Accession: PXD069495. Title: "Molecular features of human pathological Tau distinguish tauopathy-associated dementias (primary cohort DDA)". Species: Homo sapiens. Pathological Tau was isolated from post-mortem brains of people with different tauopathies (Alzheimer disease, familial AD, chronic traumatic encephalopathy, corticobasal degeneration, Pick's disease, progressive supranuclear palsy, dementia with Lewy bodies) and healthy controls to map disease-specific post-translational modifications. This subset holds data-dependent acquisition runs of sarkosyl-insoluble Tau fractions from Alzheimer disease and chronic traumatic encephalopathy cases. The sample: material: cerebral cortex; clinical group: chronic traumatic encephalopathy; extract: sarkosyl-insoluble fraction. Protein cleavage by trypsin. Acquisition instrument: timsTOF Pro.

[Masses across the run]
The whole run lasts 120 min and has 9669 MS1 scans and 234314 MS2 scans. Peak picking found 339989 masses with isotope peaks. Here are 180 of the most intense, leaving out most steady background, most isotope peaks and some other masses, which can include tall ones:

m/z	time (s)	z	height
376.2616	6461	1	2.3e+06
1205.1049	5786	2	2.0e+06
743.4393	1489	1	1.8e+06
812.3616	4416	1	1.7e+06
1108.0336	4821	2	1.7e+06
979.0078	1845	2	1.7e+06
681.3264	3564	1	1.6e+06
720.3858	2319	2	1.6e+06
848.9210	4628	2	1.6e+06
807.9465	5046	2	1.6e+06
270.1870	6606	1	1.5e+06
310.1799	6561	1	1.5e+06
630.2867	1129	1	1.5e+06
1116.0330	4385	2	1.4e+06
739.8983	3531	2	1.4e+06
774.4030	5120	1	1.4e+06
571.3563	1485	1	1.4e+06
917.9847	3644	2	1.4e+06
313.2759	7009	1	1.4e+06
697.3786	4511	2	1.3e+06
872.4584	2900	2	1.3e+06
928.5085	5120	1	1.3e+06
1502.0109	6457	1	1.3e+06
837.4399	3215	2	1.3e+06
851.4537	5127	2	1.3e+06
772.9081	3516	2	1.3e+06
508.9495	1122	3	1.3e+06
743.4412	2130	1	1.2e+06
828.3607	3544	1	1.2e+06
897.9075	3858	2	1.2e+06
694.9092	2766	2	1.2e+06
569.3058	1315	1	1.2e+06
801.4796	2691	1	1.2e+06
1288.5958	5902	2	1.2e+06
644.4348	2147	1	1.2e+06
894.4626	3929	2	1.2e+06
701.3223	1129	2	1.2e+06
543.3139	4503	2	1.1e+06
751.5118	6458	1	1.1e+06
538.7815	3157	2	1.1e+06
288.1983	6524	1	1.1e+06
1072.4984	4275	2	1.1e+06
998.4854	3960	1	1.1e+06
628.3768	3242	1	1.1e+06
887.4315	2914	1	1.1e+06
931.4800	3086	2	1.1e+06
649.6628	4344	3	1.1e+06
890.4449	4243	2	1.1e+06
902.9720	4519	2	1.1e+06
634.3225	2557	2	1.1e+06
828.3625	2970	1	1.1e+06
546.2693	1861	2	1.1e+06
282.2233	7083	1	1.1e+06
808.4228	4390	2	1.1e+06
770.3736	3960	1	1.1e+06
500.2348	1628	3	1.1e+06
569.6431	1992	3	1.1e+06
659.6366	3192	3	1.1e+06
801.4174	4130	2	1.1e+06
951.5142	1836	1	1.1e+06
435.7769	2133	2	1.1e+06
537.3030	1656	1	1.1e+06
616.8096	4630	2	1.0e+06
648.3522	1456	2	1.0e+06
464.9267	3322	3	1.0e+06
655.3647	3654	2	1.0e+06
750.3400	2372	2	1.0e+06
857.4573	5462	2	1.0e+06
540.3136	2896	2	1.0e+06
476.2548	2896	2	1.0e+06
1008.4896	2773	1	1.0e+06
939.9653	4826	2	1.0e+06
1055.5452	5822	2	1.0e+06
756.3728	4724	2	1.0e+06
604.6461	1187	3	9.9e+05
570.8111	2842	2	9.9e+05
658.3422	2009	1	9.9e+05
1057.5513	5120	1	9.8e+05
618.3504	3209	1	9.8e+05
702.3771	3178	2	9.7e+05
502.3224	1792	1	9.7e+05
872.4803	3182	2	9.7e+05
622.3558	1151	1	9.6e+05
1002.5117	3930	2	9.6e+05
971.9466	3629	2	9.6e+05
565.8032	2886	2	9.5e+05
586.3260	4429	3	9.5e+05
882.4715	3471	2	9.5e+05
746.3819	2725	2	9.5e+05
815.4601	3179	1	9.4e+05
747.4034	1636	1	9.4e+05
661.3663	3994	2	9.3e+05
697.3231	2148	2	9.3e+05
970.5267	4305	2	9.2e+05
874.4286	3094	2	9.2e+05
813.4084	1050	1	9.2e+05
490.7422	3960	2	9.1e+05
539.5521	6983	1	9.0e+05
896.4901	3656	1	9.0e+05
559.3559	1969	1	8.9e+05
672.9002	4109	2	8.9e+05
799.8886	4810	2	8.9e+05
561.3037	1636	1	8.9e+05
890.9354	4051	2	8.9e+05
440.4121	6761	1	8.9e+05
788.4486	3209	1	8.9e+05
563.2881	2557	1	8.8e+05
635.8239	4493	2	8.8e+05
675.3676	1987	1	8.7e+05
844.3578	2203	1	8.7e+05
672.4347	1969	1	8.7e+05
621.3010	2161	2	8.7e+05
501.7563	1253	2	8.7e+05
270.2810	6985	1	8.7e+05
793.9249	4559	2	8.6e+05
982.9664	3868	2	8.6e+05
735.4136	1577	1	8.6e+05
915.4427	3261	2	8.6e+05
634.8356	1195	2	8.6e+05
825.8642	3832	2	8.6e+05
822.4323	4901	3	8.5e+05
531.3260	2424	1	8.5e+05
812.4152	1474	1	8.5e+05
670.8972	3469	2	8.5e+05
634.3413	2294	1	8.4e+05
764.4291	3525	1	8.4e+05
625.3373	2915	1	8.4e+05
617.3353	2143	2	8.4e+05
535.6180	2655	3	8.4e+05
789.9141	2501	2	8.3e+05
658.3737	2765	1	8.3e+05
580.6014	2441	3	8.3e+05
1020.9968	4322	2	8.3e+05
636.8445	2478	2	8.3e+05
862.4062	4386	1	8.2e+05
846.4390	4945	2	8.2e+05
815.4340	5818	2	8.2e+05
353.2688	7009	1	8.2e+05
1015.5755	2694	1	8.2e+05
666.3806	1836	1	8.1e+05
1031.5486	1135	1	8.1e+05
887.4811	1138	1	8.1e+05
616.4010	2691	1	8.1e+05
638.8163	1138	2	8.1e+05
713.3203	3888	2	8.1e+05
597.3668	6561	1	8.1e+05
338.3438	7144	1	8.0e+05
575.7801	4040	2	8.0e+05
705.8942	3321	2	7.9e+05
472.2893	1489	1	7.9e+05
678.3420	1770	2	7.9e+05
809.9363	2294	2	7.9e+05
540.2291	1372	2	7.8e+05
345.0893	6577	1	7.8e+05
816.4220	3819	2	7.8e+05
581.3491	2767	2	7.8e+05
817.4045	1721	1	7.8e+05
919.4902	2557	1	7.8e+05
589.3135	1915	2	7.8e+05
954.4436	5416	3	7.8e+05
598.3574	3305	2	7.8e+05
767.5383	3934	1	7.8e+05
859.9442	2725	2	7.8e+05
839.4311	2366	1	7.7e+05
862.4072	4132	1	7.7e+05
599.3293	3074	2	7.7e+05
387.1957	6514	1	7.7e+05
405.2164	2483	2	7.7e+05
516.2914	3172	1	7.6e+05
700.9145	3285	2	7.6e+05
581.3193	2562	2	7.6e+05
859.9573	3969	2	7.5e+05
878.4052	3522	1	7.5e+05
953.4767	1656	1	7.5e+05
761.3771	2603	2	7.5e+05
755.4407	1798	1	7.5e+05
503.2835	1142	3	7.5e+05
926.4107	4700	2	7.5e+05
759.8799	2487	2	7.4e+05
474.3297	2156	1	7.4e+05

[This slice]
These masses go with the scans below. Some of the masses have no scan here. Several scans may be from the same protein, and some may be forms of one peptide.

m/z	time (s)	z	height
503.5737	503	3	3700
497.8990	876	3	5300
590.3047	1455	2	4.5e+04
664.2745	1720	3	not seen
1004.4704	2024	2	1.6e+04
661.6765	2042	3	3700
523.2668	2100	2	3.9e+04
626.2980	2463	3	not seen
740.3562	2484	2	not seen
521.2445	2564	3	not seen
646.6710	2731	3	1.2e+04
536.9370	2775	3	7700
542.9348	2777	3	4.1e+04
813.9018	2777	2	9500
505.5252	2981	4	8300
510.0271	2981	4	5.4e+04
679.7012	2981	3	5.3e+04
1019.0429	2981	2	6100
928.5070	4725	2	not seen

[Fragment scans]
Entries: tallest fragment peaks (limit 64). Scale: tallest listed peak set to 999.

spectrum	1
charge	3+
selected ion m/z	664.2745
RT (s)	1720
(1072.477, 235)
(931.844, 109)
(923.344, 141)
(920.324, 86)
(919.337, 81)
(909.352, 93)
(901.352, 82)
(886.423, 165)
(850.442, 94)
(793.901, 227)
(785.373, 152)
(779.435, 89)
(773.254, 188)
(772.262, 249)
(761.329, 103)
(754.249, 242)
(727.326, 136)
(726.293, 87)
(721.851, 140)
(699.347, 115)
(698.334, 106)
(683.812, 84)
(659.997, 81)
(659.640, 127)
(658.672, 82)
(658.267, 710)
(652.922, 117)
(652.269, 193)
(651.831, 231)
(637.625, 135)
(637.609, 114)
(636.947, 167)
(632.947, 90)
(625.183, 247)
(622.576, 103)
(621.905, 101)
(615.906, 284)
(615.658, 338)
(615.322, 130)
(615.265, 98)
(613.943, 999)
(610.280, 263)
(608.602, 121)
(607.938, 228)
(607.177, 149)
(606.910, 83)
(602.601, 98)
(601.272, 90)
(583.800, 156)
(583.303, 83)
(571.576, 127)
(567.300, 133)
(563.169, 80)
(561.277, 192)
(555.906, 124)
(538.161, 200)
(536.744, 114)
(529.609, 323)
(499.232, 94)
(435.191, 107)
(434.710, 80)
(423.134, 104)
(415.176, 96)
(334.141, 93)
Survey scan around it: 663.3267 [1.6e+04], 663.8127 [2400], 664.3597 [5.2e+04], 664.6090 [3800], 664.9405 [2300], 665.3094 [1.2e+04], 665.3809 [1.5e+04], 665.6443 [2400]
Peptide: C[+47.9847]RDDSFFGETSHNYHK
Confidence in the match: very likely
Next best: none
Protein: Matrin-3 (MATR3, P43243)
Peak assignments:
  334.141 int(FGE)
  415.176 int(HNY)
  423.134 b3
  434.710 y7-H2O++
  435.191 y7-NH3++
  499.232 y8-H2O++
  536.744 y9++
  538.161 b4
  561.277 y4
  601.272 y10-H2O++
  607.177 b5-H2O
  610.280 y10++
  613.943 y15+++
  625.183 b5
  658.267 p-H2O+++
  683.812 y11++
  698.334 y5
  727.326 y12++
  754.249 b6-H2O
  772.262 b6
  785.373 y6
  886.423 y7
  919.337 b7
  1072.477 y9

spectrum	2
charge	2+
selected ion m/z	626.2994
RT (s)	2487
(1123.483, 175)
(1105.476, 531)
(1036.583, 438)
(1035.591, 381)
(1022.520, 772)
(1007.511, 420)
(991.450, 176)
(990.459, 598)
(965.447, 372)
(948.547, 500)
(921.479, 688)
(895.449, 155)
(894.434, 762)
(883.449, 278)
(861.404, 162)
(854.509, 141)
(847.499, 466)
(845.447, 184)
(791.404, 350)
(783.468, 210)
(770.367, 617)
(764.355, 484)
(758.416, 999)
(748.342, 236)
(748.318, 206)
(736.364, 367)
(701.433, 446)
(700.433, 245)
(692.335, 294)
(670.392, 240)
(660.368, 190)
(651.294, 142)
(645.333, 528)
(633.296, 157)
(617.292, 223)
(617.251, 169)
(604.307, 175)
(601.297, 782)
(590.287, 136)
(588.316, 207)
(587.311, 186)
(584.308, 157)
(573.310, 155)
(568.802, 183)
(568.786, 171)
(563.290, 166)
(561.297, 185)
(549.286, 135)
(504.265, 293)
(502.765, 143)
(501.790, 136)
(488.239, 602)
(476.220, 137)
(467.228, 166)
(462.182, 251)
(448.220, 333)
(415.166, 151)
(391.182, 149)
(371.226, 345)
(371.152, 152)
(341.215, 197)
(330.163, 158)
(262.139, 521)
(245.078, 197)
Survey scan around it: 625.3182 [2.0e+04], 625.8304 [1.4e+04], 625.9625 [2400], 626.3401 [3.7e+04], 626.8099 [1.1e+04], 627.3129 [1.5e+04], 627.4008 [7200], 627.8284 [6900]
Peptide: DELSRYPEDK
Confidence in the match: near certain
Next best: none
Protein: Matrin-3 (MATR3, P43243)
Peak assignments:
  245.078 b2
  262.139 y2
  330.163 a3
  391.182 y3
  488.239 y4
  504.265 y8++
  568.786 y9++
  601.297 b5
  617.292 p-H2O++
  633.296 y5-H2O
  651.294 y5
  736.364 a6
  764.355 b6
  861.404 b7
  894.434 y7
  990.459 b8
  1007.511 y8
  1105.476 b9

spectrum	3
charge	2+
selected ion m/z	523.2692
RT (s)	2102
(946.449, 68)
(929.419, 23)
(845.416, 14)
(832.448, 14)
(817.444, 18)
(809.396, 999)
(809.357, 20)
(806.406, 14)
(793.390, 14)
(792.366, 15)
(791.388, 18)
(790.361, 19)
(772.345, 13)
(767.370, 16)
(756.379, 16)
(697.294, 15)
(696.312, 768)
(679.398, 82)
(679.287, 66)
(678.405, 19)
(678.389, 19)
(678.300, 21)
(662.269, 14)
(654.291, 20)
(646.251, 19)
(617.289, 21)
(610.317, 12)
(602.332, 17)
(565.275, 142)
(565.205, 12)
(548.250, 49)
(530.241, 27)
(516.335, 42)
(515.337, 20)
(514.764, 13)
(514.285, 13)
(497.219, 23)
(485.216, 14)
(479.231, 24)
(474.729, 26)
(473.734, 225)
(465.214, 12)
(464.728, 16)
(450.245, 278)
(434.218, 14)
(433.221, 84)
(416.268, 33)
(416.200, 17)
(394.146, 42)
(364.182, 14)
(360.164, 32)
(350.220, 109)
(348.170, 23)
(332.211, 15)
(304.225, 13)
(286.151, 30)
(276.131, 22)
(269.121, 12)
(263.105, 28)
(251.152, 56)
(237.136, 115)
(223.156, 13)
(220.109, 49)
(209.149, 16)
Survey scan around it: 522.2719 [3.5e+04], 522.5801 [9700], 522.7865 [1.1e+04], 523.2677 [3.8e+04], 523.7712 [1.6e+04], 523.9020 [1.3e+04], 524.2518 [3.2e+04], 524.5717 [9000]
Peptide: VHIMDFQR
Confidence in the match: near certain
Next best: none
Protein: Matrin-3 (MATR3, P43243)
Peak assignments:
  223.156 int(HI-CO)
  237.136 b2
  251.152 int(HI)
  263.105 int(DF)
  286.151 y2-NH3
  332.211 b3-H2O
  350.220 b3
  394.146 int(MDF)
  433.221 y3-NH3
  450.245 y3
  464.728 y7-H2O++
  465.214 y7-NH3++
  473.734 y7++
  497.219 int(HIMD)
  548.250 y4-NH3
  565.275 y4
  678.300 y5-H2O
  679.287 y5-NH3
  696.312 y5
  791.388 y6-H2O
  792.366 y6-NH3
  809.396 y6
  929.419 y7-NH3
  946.449 y7

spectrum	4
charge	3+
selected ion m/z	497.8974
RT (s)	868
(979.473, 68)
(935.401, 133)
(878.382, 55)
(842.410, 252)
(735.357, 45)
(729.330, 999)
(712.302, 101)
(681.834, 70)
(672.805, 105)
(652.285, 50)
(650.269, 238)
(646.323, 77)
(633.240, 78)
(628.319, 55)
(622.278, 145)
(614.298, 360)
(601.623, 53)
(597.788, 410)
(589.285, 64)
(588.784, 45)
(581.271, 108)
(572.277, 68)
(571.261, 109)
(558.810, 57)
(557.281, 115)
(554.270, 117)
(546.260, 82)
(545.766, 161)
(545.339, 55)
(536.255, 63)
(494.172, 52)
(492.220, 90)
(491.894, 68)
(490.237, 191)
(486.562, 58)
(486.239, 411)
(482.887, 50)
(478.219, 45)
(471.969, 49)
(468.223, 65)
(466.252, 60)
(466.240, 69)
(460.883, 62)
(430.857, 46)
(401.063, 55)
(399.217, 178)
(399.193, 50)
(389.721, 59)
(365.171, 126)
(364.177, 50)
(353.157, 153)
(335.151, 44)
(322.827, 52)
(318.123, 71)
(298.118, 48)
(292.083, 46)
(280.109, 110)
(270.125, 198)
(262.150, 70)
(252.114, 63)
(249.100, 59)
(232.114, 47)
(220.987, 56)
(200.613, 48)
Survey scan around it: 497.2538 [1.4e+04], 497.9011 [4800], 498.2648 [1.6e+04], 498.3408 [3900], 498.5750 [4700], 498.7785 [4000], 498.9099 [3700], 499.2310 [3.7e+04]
Peptide: EWSQHIN[-17.0265]GASHSR
Confidence in the match: toss-up
Next best: EWSQ[-17.0265]HINGASHSR (long shot)
Positional isomers that this scan does not fully resolve.
Protein: Matrin-3 (MATR3, P43243), if the peptide is right
Peak assignments, assuming the first:
  262.150 y2
  298.118 b2-H2O
  353.157 int(SQH)
  399.217 y3
  466.240 int(SQHI)
  468.223 y4-H2O
  486.239 y4
  491.894 p-H2O+++
  492.220 p-NH3+++
  536.255 y10-H2O++
  557.281 y5
  588.784 y11++
  589.285 y11++ M+1
  614.298 y6
  650.269 b5-H2O
  672.805 y12-H2O++
  878.382 b7
  935.401 b8

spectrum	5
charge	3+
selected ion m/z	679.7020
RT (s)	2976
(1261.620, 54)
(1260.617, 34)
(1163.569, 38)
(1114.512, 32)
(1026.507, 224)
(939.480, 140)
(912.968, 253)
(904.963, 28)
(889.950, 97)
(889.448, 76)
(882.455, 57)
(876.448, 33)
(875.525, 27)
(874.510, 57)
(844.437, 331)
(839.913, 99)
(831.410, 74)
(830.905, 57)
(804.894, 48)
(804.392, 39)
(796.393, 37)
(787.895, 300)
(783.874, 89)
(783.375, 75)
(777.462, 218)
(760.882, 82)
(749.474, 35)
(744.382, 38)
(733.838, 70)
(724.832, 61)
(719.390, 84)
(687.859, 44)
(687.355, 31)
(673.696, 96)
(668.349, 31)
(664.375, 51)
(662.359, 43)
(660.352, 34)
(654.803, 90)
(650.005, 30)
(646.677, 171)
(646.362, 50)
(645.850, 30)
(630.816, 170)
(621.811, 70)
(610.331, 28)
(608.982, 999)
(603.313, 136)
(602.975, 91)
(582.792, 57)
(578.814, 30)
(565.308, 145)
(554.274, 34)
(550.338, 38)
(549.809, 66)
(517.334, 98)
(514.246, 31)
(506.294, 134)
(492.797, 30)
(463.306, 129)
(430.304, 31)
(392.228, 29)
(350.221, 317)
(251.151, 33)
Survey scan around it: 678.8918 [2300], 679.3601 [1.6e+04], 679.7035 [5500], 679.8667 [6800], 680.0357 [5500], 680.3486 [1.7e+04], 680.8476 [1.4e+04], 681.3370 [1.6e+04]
Peptide: VIHLSNLPHSGYSDSAVLK
Confidence in the match: near certain
Next best: none
Protein: Matrin-3 (MATR3, P43243)
Peak assignments:
  251.151 int(IH)
  350.221 b3
  430.304 y4
  463.306 b4
  506.294 b9++
  517.334 y5
  549.809 b10++
  550.338 b5
  608.982 y17+++
  621.811 y12-H2O++
  630.816 y12++
  646.362 b6-H2O
  646.677 y18+++
  664.375 b6
  673.696 p-H2O+++
  687.355 y13++
  687.859 y13++ M+1
  719.390 y7
  744.382 y14++
  760.882 b14++
  777.462 b7
  787.895 y15++
  804.392 b15++
  804.894 b15++ M+1
  830.905 b16-H2O++
  831.410 b16-NH3++
  839.913 b16++
  844.437 y16++
  874.510 b8
  882.455 y8
  889.448 b17++
  889.950 b17++ M+1
  912.968 y17++
  939.480 y9
  1026.507 y10
  1163.569 y11
  1260.617 y12

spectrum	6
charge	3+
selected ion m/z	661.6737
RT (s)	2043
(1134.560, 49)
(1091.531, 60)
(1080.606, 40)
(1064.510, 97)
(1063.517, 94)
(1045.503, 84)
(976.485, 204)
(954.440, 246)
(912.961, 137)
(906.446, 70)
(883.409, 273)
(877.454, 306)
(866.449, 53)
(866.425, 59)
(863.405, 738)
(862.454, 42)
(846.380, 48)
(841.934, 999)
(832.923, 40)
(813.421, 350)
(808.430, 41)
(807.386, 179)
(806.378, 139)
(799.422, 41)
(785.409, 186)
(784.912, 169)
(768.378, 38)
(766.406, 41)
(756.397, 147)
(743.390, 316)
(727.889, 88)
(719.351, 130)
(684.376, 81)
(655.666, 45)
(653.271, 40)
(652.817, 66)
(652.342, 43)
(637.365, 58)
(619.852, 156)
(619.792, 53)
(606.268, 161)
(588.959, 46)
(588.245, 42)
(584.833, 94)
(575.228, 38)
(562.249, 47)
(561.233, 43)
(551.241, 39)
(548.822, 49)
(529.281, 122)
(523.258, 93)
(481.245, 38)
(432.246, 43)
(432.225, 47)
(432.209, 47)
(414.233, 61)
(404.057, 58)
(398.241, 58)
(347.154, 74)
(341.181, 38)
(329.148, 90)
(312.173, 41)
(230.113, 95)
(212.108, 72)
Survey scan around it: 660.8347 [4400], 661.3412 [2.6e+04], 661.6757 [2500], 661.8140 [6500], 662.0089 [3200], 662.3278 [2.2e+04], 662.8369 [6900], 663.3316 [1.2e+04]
Peptide: ASAAGGGGSEAAGAEQALVRPR
Confidence in the match: very likely
Next best: none
Protein: Tumor suppressor candidate 2 (TUSC2, O75896)
Peak assignments:
  230.113 b3
  329.148 int(AEQ)
  548.822 y10++
  619.852 y12++
  655.666 p-H2O+++
  684.376 y13++
  727.889 y14++
  756.397 y15++
  784.912 y16++
  785.409 y16++ M+1
  813.421 y17++
  832.923 y18-H2O++
  841.934 y18++
  877.454 y19++
  912.961 y20++

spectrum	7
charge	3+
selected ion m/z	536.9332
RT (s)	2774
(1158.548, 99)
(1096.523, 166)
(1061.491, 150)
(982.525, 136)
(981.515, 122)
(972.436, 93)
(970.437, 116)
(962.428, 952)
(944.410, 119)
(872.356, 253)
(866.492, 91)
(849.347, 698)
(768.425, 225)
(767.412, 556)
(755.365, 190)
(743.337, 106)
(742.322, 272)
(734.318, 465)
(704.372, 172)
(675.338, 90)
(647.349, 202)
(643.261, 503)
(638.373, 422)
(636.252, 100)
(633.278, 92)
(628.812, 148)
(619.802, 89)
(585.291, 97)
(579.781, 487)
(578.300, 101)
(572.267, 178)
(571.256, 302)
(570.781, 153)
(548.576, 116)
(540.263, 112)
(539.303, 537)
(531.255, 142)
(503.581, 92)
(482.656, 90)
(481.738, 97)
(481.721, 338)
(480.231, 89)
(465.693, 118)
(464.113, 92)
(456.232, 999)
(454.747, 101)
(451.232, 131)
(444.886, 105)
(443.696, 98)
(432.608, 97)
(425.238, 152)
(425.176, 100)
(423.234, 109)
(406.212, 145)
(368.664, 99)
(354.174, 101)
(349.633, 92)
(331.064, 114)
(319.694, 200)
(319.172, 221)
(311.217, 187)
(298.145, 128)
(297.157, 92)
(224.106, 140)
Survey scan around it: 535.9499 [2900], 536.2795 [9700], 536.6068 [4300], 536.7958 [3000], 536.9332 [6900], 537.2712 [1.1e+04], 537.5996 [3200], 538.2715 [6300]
Peptide: GPS[-18.0106]LNPVLDYDHGSR
Confidence in the match: likely
Next best: none
Protein: Matrin-3 (MATR3, P43243), if the peptide is right
Peak assignments:
  224.106 b3
  297.157 int(S[-18.0106]LN)
  319.172 y3
  423.234 a5
  425.176 y7++
  425.238 int(PVLD)
  451.232 b5
  456.232 y4
  481.721 y8++
  531.255 y9++
  570.781 y10-H2O++
  571.256 y5
  579.781 y10++
  647.349 b7
  734.318 y6
  849.347 y7
  944.410 y8-H2O
  962.428 y8
  1061.491 y9
  1158.548 y10

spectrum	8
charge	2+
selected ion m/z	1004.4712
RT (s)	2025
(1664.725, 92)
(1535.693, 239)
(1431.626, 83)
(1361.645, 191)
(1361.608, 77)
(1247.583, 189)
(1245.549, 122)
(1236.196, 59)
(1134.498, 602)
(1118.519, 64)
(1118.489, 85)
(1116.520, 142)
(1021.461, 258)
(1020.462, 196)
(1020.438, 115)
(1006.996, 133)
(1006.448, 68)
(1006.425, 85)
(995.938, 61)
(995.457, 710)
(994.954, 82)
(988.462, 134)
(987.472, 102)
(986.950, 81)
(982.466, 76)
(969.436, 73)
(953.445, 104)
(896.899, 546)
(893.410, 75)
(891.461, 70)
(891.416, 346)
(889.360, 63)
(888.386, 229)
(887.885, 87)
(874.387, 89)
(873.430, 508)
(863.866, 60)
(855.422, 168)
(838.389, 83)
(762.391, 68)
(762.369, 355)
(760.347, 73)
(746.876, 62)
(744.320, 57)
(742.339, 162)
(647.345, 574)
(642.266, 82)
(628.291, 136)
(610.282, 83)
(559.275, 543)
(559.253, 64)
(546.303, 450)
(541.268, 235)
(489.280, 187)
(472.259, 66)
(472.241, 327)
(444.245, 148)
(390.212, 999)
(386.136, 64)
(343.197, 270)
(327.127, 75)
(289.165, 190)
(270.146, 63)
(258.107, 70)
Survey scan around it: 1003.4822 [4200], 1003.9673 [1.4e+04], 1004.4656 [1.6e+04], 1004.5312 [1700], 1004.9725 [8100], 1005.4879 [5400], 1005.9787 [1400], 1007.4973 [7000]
Peptide: no peptide assigned
A peptide near this m/z would explain some peaks: TIQESSNLNEEDTGVTNR, charge 2, m/z 1003.97; its peaks: b3 343.197, y3 390.212, b4 472.241, y4 489.280, y5 546.303, b5 559.275, y6 647.345, b7 760.347, y7 762.369, b8 873.430, y8 891.416, b9 987.472, y9 1020.462, b10 1116.520, y10 1134.498, y11 1247.583, y14 1535.693, y15 1664.725

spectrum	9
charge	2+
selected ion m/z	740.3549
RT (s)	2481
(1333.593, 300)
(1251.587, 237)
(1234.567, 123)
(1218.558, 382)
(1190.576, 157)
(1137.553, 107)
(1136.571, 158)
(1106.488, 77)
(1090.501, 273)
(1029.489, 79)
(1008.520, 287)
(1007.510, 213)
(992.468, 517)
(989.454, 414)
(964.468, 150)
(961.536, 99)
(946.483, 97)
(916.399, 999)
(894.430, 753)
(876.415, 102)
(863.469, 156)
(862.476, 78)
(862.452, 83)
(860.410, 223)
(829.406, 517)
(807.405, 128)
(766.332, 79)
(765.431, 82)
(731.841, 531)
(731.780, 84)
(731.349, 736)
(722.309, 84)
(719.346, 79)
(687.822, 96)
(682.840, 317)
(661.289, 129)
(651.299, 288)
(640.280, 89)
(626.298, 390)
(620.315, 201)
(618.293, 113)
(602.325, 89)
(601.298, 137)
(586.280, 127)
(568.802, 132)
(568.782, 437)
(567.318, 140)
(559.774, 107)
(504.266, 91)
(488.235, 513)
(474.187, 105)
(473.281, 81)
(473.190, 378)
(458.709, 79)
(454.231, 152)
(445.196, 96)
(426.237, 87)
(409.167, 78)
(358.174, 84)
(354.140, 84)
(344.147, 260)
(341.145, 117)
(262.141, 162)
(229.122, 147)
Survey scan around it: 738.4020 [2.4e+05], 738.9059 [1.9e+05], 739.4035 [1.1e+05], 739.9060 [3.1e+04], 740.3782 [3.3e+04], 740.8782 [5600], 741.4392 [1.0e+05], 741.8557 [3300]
Compared with scan 2, the neutral mass is about 228.11 Da heavier. Shared peaks include that scan's y2, y4, y5, y7, y8, y8++ and y9++. Moved by the same mass: that scan's b2 to 473.190 (b4 here), b5 to 829.406 (b7 here), b6 to 992.468 (b8 here), b8 to 1218.558 (b10 here), b9 to 1333.593 (b11 here).
Peptide: DLDELSRYPEDK
Confidence in the match: near certain
Next best: none
Protein: Matrin-3 (MATR3, P43243)
Peak assignments:
  229.122 b2
  262.141 y2
  344.147 b3
  445.196 a4
  473.190 b4
  488.235 y4
  504.266 y8++
  559.774 y9-H2O++
  568.782 y9++
  586.280 b5
  626.298 y10++
  651.299 y5
  682.840 y11++
  731.349 p-H2O++
  731.841 p-NH3++
  807.405 y6
  829.406 b7
  876.415 y7-H2O
  894.430 y7
  992.468 b8
  1007.510 y8
  1136.571 y9
  1190.576 a10
  1218.558 b10
  1234.567 y10-NH3
  1251.587 y10
  1333.593 b11

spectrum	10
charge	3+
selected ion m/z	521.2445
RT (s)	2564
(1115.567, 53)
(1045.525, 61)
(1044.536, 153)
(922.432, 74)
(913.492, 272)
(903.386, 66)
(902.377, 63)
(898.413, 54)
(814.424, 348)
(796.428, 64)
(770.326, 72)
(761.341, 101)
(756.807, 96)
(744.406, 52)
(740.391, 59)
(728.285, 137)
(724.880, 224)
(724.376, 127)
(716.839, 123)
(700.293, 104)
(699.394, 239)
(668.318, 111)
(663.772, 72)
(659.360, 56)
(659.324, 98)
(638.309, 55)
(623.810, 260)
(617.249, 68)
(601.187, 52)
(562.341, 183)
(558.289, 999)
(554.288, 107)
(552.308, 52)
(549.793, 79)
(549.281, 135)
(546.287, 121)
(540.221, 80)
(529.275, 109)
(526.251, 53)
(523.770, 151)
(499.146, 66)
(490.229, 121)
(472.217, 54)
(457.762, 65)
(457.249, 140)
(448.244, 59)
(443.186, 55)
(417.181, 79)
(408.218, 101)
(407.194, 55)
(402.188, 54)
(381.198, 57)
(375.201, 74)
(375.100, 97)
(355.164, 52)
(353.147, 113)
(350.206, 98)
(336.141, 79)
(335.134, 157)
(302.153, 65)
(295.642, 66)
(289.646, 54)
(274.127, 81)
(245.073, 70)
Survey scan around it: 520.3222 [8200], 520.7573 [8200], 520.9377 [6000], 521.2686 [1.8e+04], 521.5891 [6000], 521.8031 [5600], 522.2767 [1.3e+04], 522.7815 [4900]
Peptide: EDAMAMVDHC[+71.0371]LKK
Confidence in the match: near certain
Next best: none
Protein: Matrin-3 (MATR3, P43243)
Peak assignments:
  245.073 b2
  302.153 int(AMV)
  350.206 y5++
  417.181 int(AMVD)
  448.244 y7-H2O++
  457.249 y7++
  540.221 int(DHC[+71.0371]L)
  549.281 y9-H2O++
  558.289 y9++
  562.341 y4
  623.810 y10++
  659.324 y11++
  699.394 y5
  716.839 y12++
  796.428 y6-H2O
  814.424 y6
  913.492 y7
  1044.536 y8
  1115.567 y9

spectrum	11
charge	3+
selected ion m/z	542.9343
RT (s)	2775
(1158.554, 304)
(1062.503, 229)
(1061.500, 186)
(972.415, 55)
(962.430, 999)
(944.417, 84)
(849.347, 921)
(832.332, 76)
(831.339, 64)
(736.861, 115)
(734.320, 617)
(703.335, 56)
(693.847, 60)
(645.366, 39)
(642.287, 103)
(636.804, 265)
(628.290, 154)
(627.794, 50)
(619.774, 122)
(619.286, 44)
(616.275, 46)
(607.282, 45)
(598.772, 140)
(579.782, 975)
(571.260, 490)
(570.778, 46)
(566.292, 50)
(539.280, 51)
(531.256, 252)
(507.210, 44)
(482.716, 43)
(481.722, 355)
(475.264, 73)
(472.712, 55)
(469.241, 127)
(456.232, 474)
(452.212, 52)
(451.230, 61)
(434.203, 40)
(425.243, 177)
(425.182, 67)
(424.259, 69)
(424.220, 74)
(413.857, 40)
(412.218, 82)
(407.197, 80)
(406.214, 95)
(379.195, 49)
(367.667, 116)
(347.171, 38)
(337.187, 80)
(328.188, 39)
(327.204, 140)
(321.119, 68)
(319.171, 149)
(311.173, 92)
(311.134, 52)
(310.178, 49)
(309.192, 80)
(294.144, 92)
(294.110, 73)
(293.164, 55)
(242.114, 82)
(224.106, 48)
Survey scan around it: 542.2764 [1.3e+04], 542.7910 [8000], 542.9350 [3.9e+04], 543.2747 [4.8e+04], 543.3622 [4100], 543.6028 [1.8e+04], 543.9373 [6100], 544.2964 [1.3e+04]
Peptide: GPSLNPVLDYDHGSR
Confidence in the match: near certain
Next best: none
Protein: Matrin-3 (MATR3, P43243)
Peak assignments:
  224.106 b3-H2O
  242.114 b3
  311.173 int(NPV)
  319.171 y3
  328.188 int(VLD)
  337.187 b4-H2O
  367.667 y6++
  412.218 int(PSLN)
  424.259 int(LNPV)
  425.182 y7++
  425.243 int(PVLD)
  451.230 b5-H2O
  452.212 b5-NH3
  456.232 y4
  469.241 b5
  472.712 y8-H2O++
  481.722 y8++
  507.210 int(LDYD)
  531.256 y9++
  566.292 b6
  570.778 y10-H2O++
  571.260 y5
  579.782 y10++
  627.794 y11-H2O++
  628.290 y11-NH3++
  636.804 y11++
  703.335 int(PVLDYD)
  734.320 y6
  736.861 y13++
  831.339 y7-H2O
  832.332 y7-NH3
  849.347 y7
  944.417 y8-H2O
  962.430 y8
  1061.500 y9
  1062.503 y9 M+1
  1158.554 y10

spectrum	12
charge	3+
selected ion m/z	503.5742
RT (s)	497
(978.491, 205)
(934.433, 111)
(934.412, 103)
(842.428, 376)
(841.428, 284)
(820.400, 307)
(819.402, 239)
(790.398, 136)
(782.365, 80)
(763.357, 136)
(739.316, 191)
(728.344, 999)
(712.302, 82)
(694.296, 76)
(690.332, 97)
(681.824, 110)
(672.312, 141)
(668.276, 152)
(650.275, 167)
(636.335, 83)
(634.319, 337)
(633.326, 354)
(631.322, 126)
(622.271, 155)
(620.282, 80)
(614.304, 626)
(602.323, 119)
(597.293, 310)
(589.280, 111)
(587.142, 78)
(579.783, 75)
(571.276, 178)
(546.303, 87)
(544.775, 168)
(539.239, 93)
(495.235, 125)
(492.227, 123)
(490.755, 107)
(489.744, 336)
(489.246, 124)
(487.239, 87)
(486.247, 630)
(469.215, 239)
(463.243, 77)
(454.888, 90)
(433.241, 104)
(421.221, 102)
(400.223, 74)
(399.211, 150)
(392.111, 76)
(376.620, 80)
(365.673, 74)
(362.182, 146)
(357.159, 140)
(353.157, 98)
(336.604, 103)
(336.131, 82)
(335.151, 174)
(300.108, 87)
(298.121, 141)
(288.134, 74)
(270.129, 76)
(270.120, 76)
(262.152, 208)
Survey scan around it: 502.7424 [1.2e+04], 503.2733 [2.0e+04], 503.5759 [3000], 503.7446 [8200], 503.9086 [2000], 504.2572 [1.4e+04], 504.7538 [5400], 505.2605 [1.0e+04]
Peptide: EWSQHINGASHSR
Confidence in the match: near certain
Next best: none
Protein: Matrin-3 (MATR3, P43243)
Peak assignments:
  262.152 y2
  288.134 a2
  298.121 b2-H2O
  353.157 int(SQH)
  399.211 y3
  421.221 y8++
  469.215 y4-NH3
  486.247 y4
  489.744 y9++
  539.239 int(WSQH)
  544.775 y10-H2O++
  597.293 y11++
  614.304 y6
  650.275 b5-H2O
  668.276 b5
  681.824 y12-NH3++
  690.332 y12++
  728.344 y7
  763.357 b6-H2O
  841.428 y8
  934.412 b8-H2O
  978.491 y9

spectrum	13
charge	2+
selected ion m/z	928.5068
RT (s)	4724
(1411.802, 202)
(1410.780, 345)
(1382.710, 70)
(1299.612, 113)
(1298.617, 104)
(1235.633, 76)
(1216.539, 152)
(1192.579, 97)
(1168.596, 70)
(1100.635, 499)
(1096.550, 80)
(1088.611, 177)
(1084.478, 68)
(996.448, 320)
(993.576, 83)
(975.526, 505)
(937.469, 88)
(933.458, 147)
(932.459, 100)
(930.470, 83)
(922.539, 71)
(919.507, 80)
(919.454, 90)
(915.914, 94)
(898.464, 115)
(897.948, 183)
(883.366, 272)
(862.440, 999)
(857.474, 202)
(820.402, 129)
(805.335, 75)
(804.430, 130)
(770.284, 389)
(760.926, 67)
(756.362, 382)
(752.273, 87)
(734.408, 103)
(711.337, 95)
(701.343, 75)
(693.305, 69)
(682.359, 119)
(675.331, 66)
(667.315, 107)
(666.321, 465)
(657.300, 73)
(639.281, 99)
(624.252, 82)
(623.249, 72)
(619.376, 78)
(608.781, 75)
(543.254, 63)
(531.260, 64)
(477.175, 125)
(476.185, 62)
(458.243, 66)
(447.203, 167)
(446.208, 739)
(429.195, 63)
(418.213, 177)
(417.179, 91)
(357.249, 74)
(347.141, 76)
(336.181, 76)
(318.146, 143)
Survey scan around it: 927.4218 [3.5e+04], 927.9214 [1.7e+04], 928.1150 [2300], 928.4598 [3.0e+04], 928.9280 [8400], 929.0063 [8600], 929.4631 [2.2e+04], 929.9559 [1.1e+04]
Peptide: GPYQPNVPVGIDYVIPK
Confidence in the match: near certain
Next best: none
Protein: Matrin-3 (MATR3, P43243)
Peak assignments:
  318.146 b3
  357.249 y3
  446.208 b4
  543.254 b5
  619.376 y5
  639.281 b6-H2O
  657.300 b6
  734.408 y6
  756.362 b7
  760.926 y14-H2O++
  919.507 p-H2O++
  1100.635 y10
  1410.780 y13

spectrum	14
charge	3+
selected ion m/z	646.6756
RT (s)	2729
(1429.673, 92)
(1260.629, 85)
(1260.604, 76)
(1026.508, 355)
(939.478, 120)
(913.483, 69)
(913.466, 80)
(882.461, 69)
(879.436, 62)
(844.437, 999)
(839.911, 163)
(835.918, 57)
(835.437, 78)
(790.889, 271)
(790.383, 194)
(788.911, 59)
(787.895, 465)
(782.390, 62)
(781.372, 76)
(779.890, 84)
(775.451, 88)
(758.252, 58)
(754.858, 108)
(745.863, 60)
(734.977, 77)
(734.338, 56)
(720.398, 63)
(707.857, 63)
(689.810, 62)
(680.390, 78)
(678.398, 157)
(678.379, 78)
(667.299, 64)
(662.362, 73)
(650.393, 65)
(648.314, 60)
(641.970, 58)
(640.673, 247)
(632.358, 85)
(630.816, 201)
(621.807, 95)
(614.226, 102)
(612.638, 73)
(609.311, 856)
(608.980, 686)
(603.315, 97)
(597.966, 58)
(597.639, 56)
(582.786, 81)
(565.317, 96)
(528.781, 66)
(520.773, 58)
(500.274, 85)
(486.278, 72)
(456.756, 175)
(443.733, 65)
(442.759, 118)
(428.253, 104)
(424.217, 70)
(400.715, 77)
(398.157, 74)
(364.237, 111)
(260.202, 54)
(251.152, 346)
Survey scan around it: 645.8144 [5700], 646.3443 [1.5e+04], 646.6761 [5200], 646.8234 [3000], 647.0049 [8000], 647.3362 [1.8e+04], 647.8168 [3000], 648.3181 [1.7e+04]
Compared with scan 5, this peptide measures about 99.08 Da lighter. Shared peaks include that scan's y8, y9, y10, y12, y12++, y15++, y16++ and y17+++. Moved by the same mass, divided by the ion's charge: that scan's b4 to 364.237 (b3 here), b7 to 678.398 (b6 here), b9++ to 456.756 (b8++ here), b10++ to 500.274 (b9++ here), b15++ to 754.858 (b14++ here).
Peptide: IHLSNLPHSGYSDSAVLK
Confidence in the match: near certain
Next best: none
Protein: Matrin-3 (MATR3, P43243)
Peak assignments:
  251.152 b2
  364.237 b3
  428.253 int(LSNL)
  456.756 b8++
  500.274 b9++
  528.781 b10++
  565.317 b5
  608.980 y17+++
  609.311 y17+++ M+1
  621.807 y12-H2O++
  630.816 y12++
  632.358 y6
  640.673 p-H2O+++
  678.398 b6
  745.863 b14-H2O++
  754.858 b14++
  775.451 b7
  781.372 b15-H2O++
  787.895 y15++
  790.383 b15++
  790.889 b15++ M+1
  835.437 y16-H2O++
  835.918 y16-NH3++
  839.911 b16++
  844.437 y16++
  882.461 y8
  939.478 y9
  1026.508 y10
  1260.629 y12

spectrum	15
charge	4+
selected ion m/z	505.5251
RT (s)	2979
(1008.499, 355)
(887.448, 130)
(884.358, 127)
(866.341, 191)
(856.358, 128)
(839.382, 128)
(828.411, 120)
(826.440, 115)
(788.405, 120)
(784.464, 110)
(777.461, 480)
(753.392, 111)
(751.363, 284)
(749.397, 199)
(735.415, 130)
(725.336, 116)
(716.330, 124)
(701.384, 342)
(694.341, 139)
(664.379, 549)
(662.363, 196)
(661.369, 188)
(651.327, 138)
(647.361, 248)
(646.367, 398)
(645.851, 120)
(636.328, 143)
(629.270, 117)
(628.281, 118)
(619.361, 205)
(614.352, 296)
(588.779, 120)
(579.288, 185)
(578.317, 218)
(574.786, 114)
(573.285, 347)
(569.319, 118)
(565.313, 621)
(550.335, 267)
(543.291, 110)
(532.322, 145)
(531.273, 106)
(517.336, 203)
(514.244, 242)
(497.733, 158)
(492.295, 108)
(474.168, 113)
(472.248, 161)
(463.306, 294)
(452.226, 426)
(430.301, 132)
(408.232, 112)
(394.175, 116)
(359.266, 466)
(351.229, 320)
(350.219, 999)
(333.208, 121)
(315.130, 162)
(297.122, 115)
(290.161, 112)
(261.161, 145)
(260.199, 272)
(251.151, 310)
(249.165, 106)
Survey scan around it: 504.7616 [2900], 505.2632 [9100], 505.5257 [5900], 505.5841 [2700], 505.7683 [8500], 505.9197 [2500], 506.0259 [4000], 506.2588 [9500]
Compared with scan 5, the neutral mass is about 18.01 Da lighter. Recurring here: that scan's b3, b4, b5, b6, b7, y4 and y5. Moved by the same mass: scan 5's y7 to 701.384, y10 to 1008.499.
Peptide: VIHLSNLPHSGYSD[-18.0106]SAVLK
Confidence in the match: likely
Next best: VIHLSNLPHSGYS[-18.0106]DSAVLK (long shot)
Positional isomers that this scan does not fully resolve.
Protein: Matrin-3 (MATR3, P43243)
Peak assignments, assuming the first:
  251.151 int(IH)
  260.199 y2
  350.219 b3
  359.266 y3
  430.301 y4
  452.226 int(HLSN)
  463.306 b4
  517.336 y5
  532.322 b5-H2O
  550.335 b5
  569.319 b11-H2O++
  573.285 y11++
  578.317 b11++
  614.352 y6
  629.270 int(PHSGYS)
  646.367 b6-H2O
  647.361 b6-NH3
  664.379 b6
  701.384 y7
  777.461 b7
  1008.499 y10

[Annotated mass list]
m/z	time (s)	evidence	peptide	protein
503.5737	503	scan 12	EWSQHINGASHSR	MATR3
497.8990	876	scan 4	EWSQHIN[-17.0265]GASHSR (uncertain)	MATR3, if the peptide is right
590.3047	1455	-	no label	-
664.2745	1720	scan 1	C[+47.9847]RDDSFFGETSHNYHK	MATR3
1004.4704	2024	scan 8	no label	-
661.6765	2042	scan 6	ASAAGGGGSEAAGAEQALVRPR	TUSC2
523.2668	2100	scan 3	VHIMDFQR	MATR3
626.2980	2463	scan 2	DELSRYPEDK	MATR3
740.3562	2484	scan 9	DLDELSRYPEDK	MATR3
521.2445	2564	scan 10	EDAMAMVDHC[+71.0371]LKK	MATR3
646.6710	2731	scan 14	IHLSNLPHSGYSDSAVLK	MATR3
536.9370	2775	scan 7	GPS[-18.0106]LNPVLDYDHGSR (uncertain)	MATR3, if the peptide is right
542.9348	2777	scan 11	GPSLNPVLDYDHGSR	MATR3
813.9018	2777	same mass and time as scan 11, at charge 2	GPSLNPVLDYDHGSR	MATR3
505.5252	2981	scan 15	VIHLSNLPHSGYSD[-18.0106]SAVLK (site uncertain)	MATR3
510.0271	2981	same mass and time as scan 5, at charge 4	VIHLSNLPHSGYSDSAVLK	MATR3
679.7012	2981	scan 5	VIHLSNLPHSGYSDSAVLK	MATR3
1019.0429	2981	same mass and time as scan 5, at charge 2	VIHLSNLPHSGYSDSAVLK	MATR3
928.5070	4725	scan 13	GPYQPNVPVGIDYVIPK	MATR3

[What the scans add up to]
- Scans 1, 2, 3, 5, 9, 10, 11, 12, 13, 14 and 15: 10 peptides of Matrin-3 (MATR3, P43243). These scans cover residues 121-132, 193-207, 230-245, 305-317, 400-407, 497-515, 543-555 and 782-798 of its 847 residues. Scans 4 and 7 may belong here too.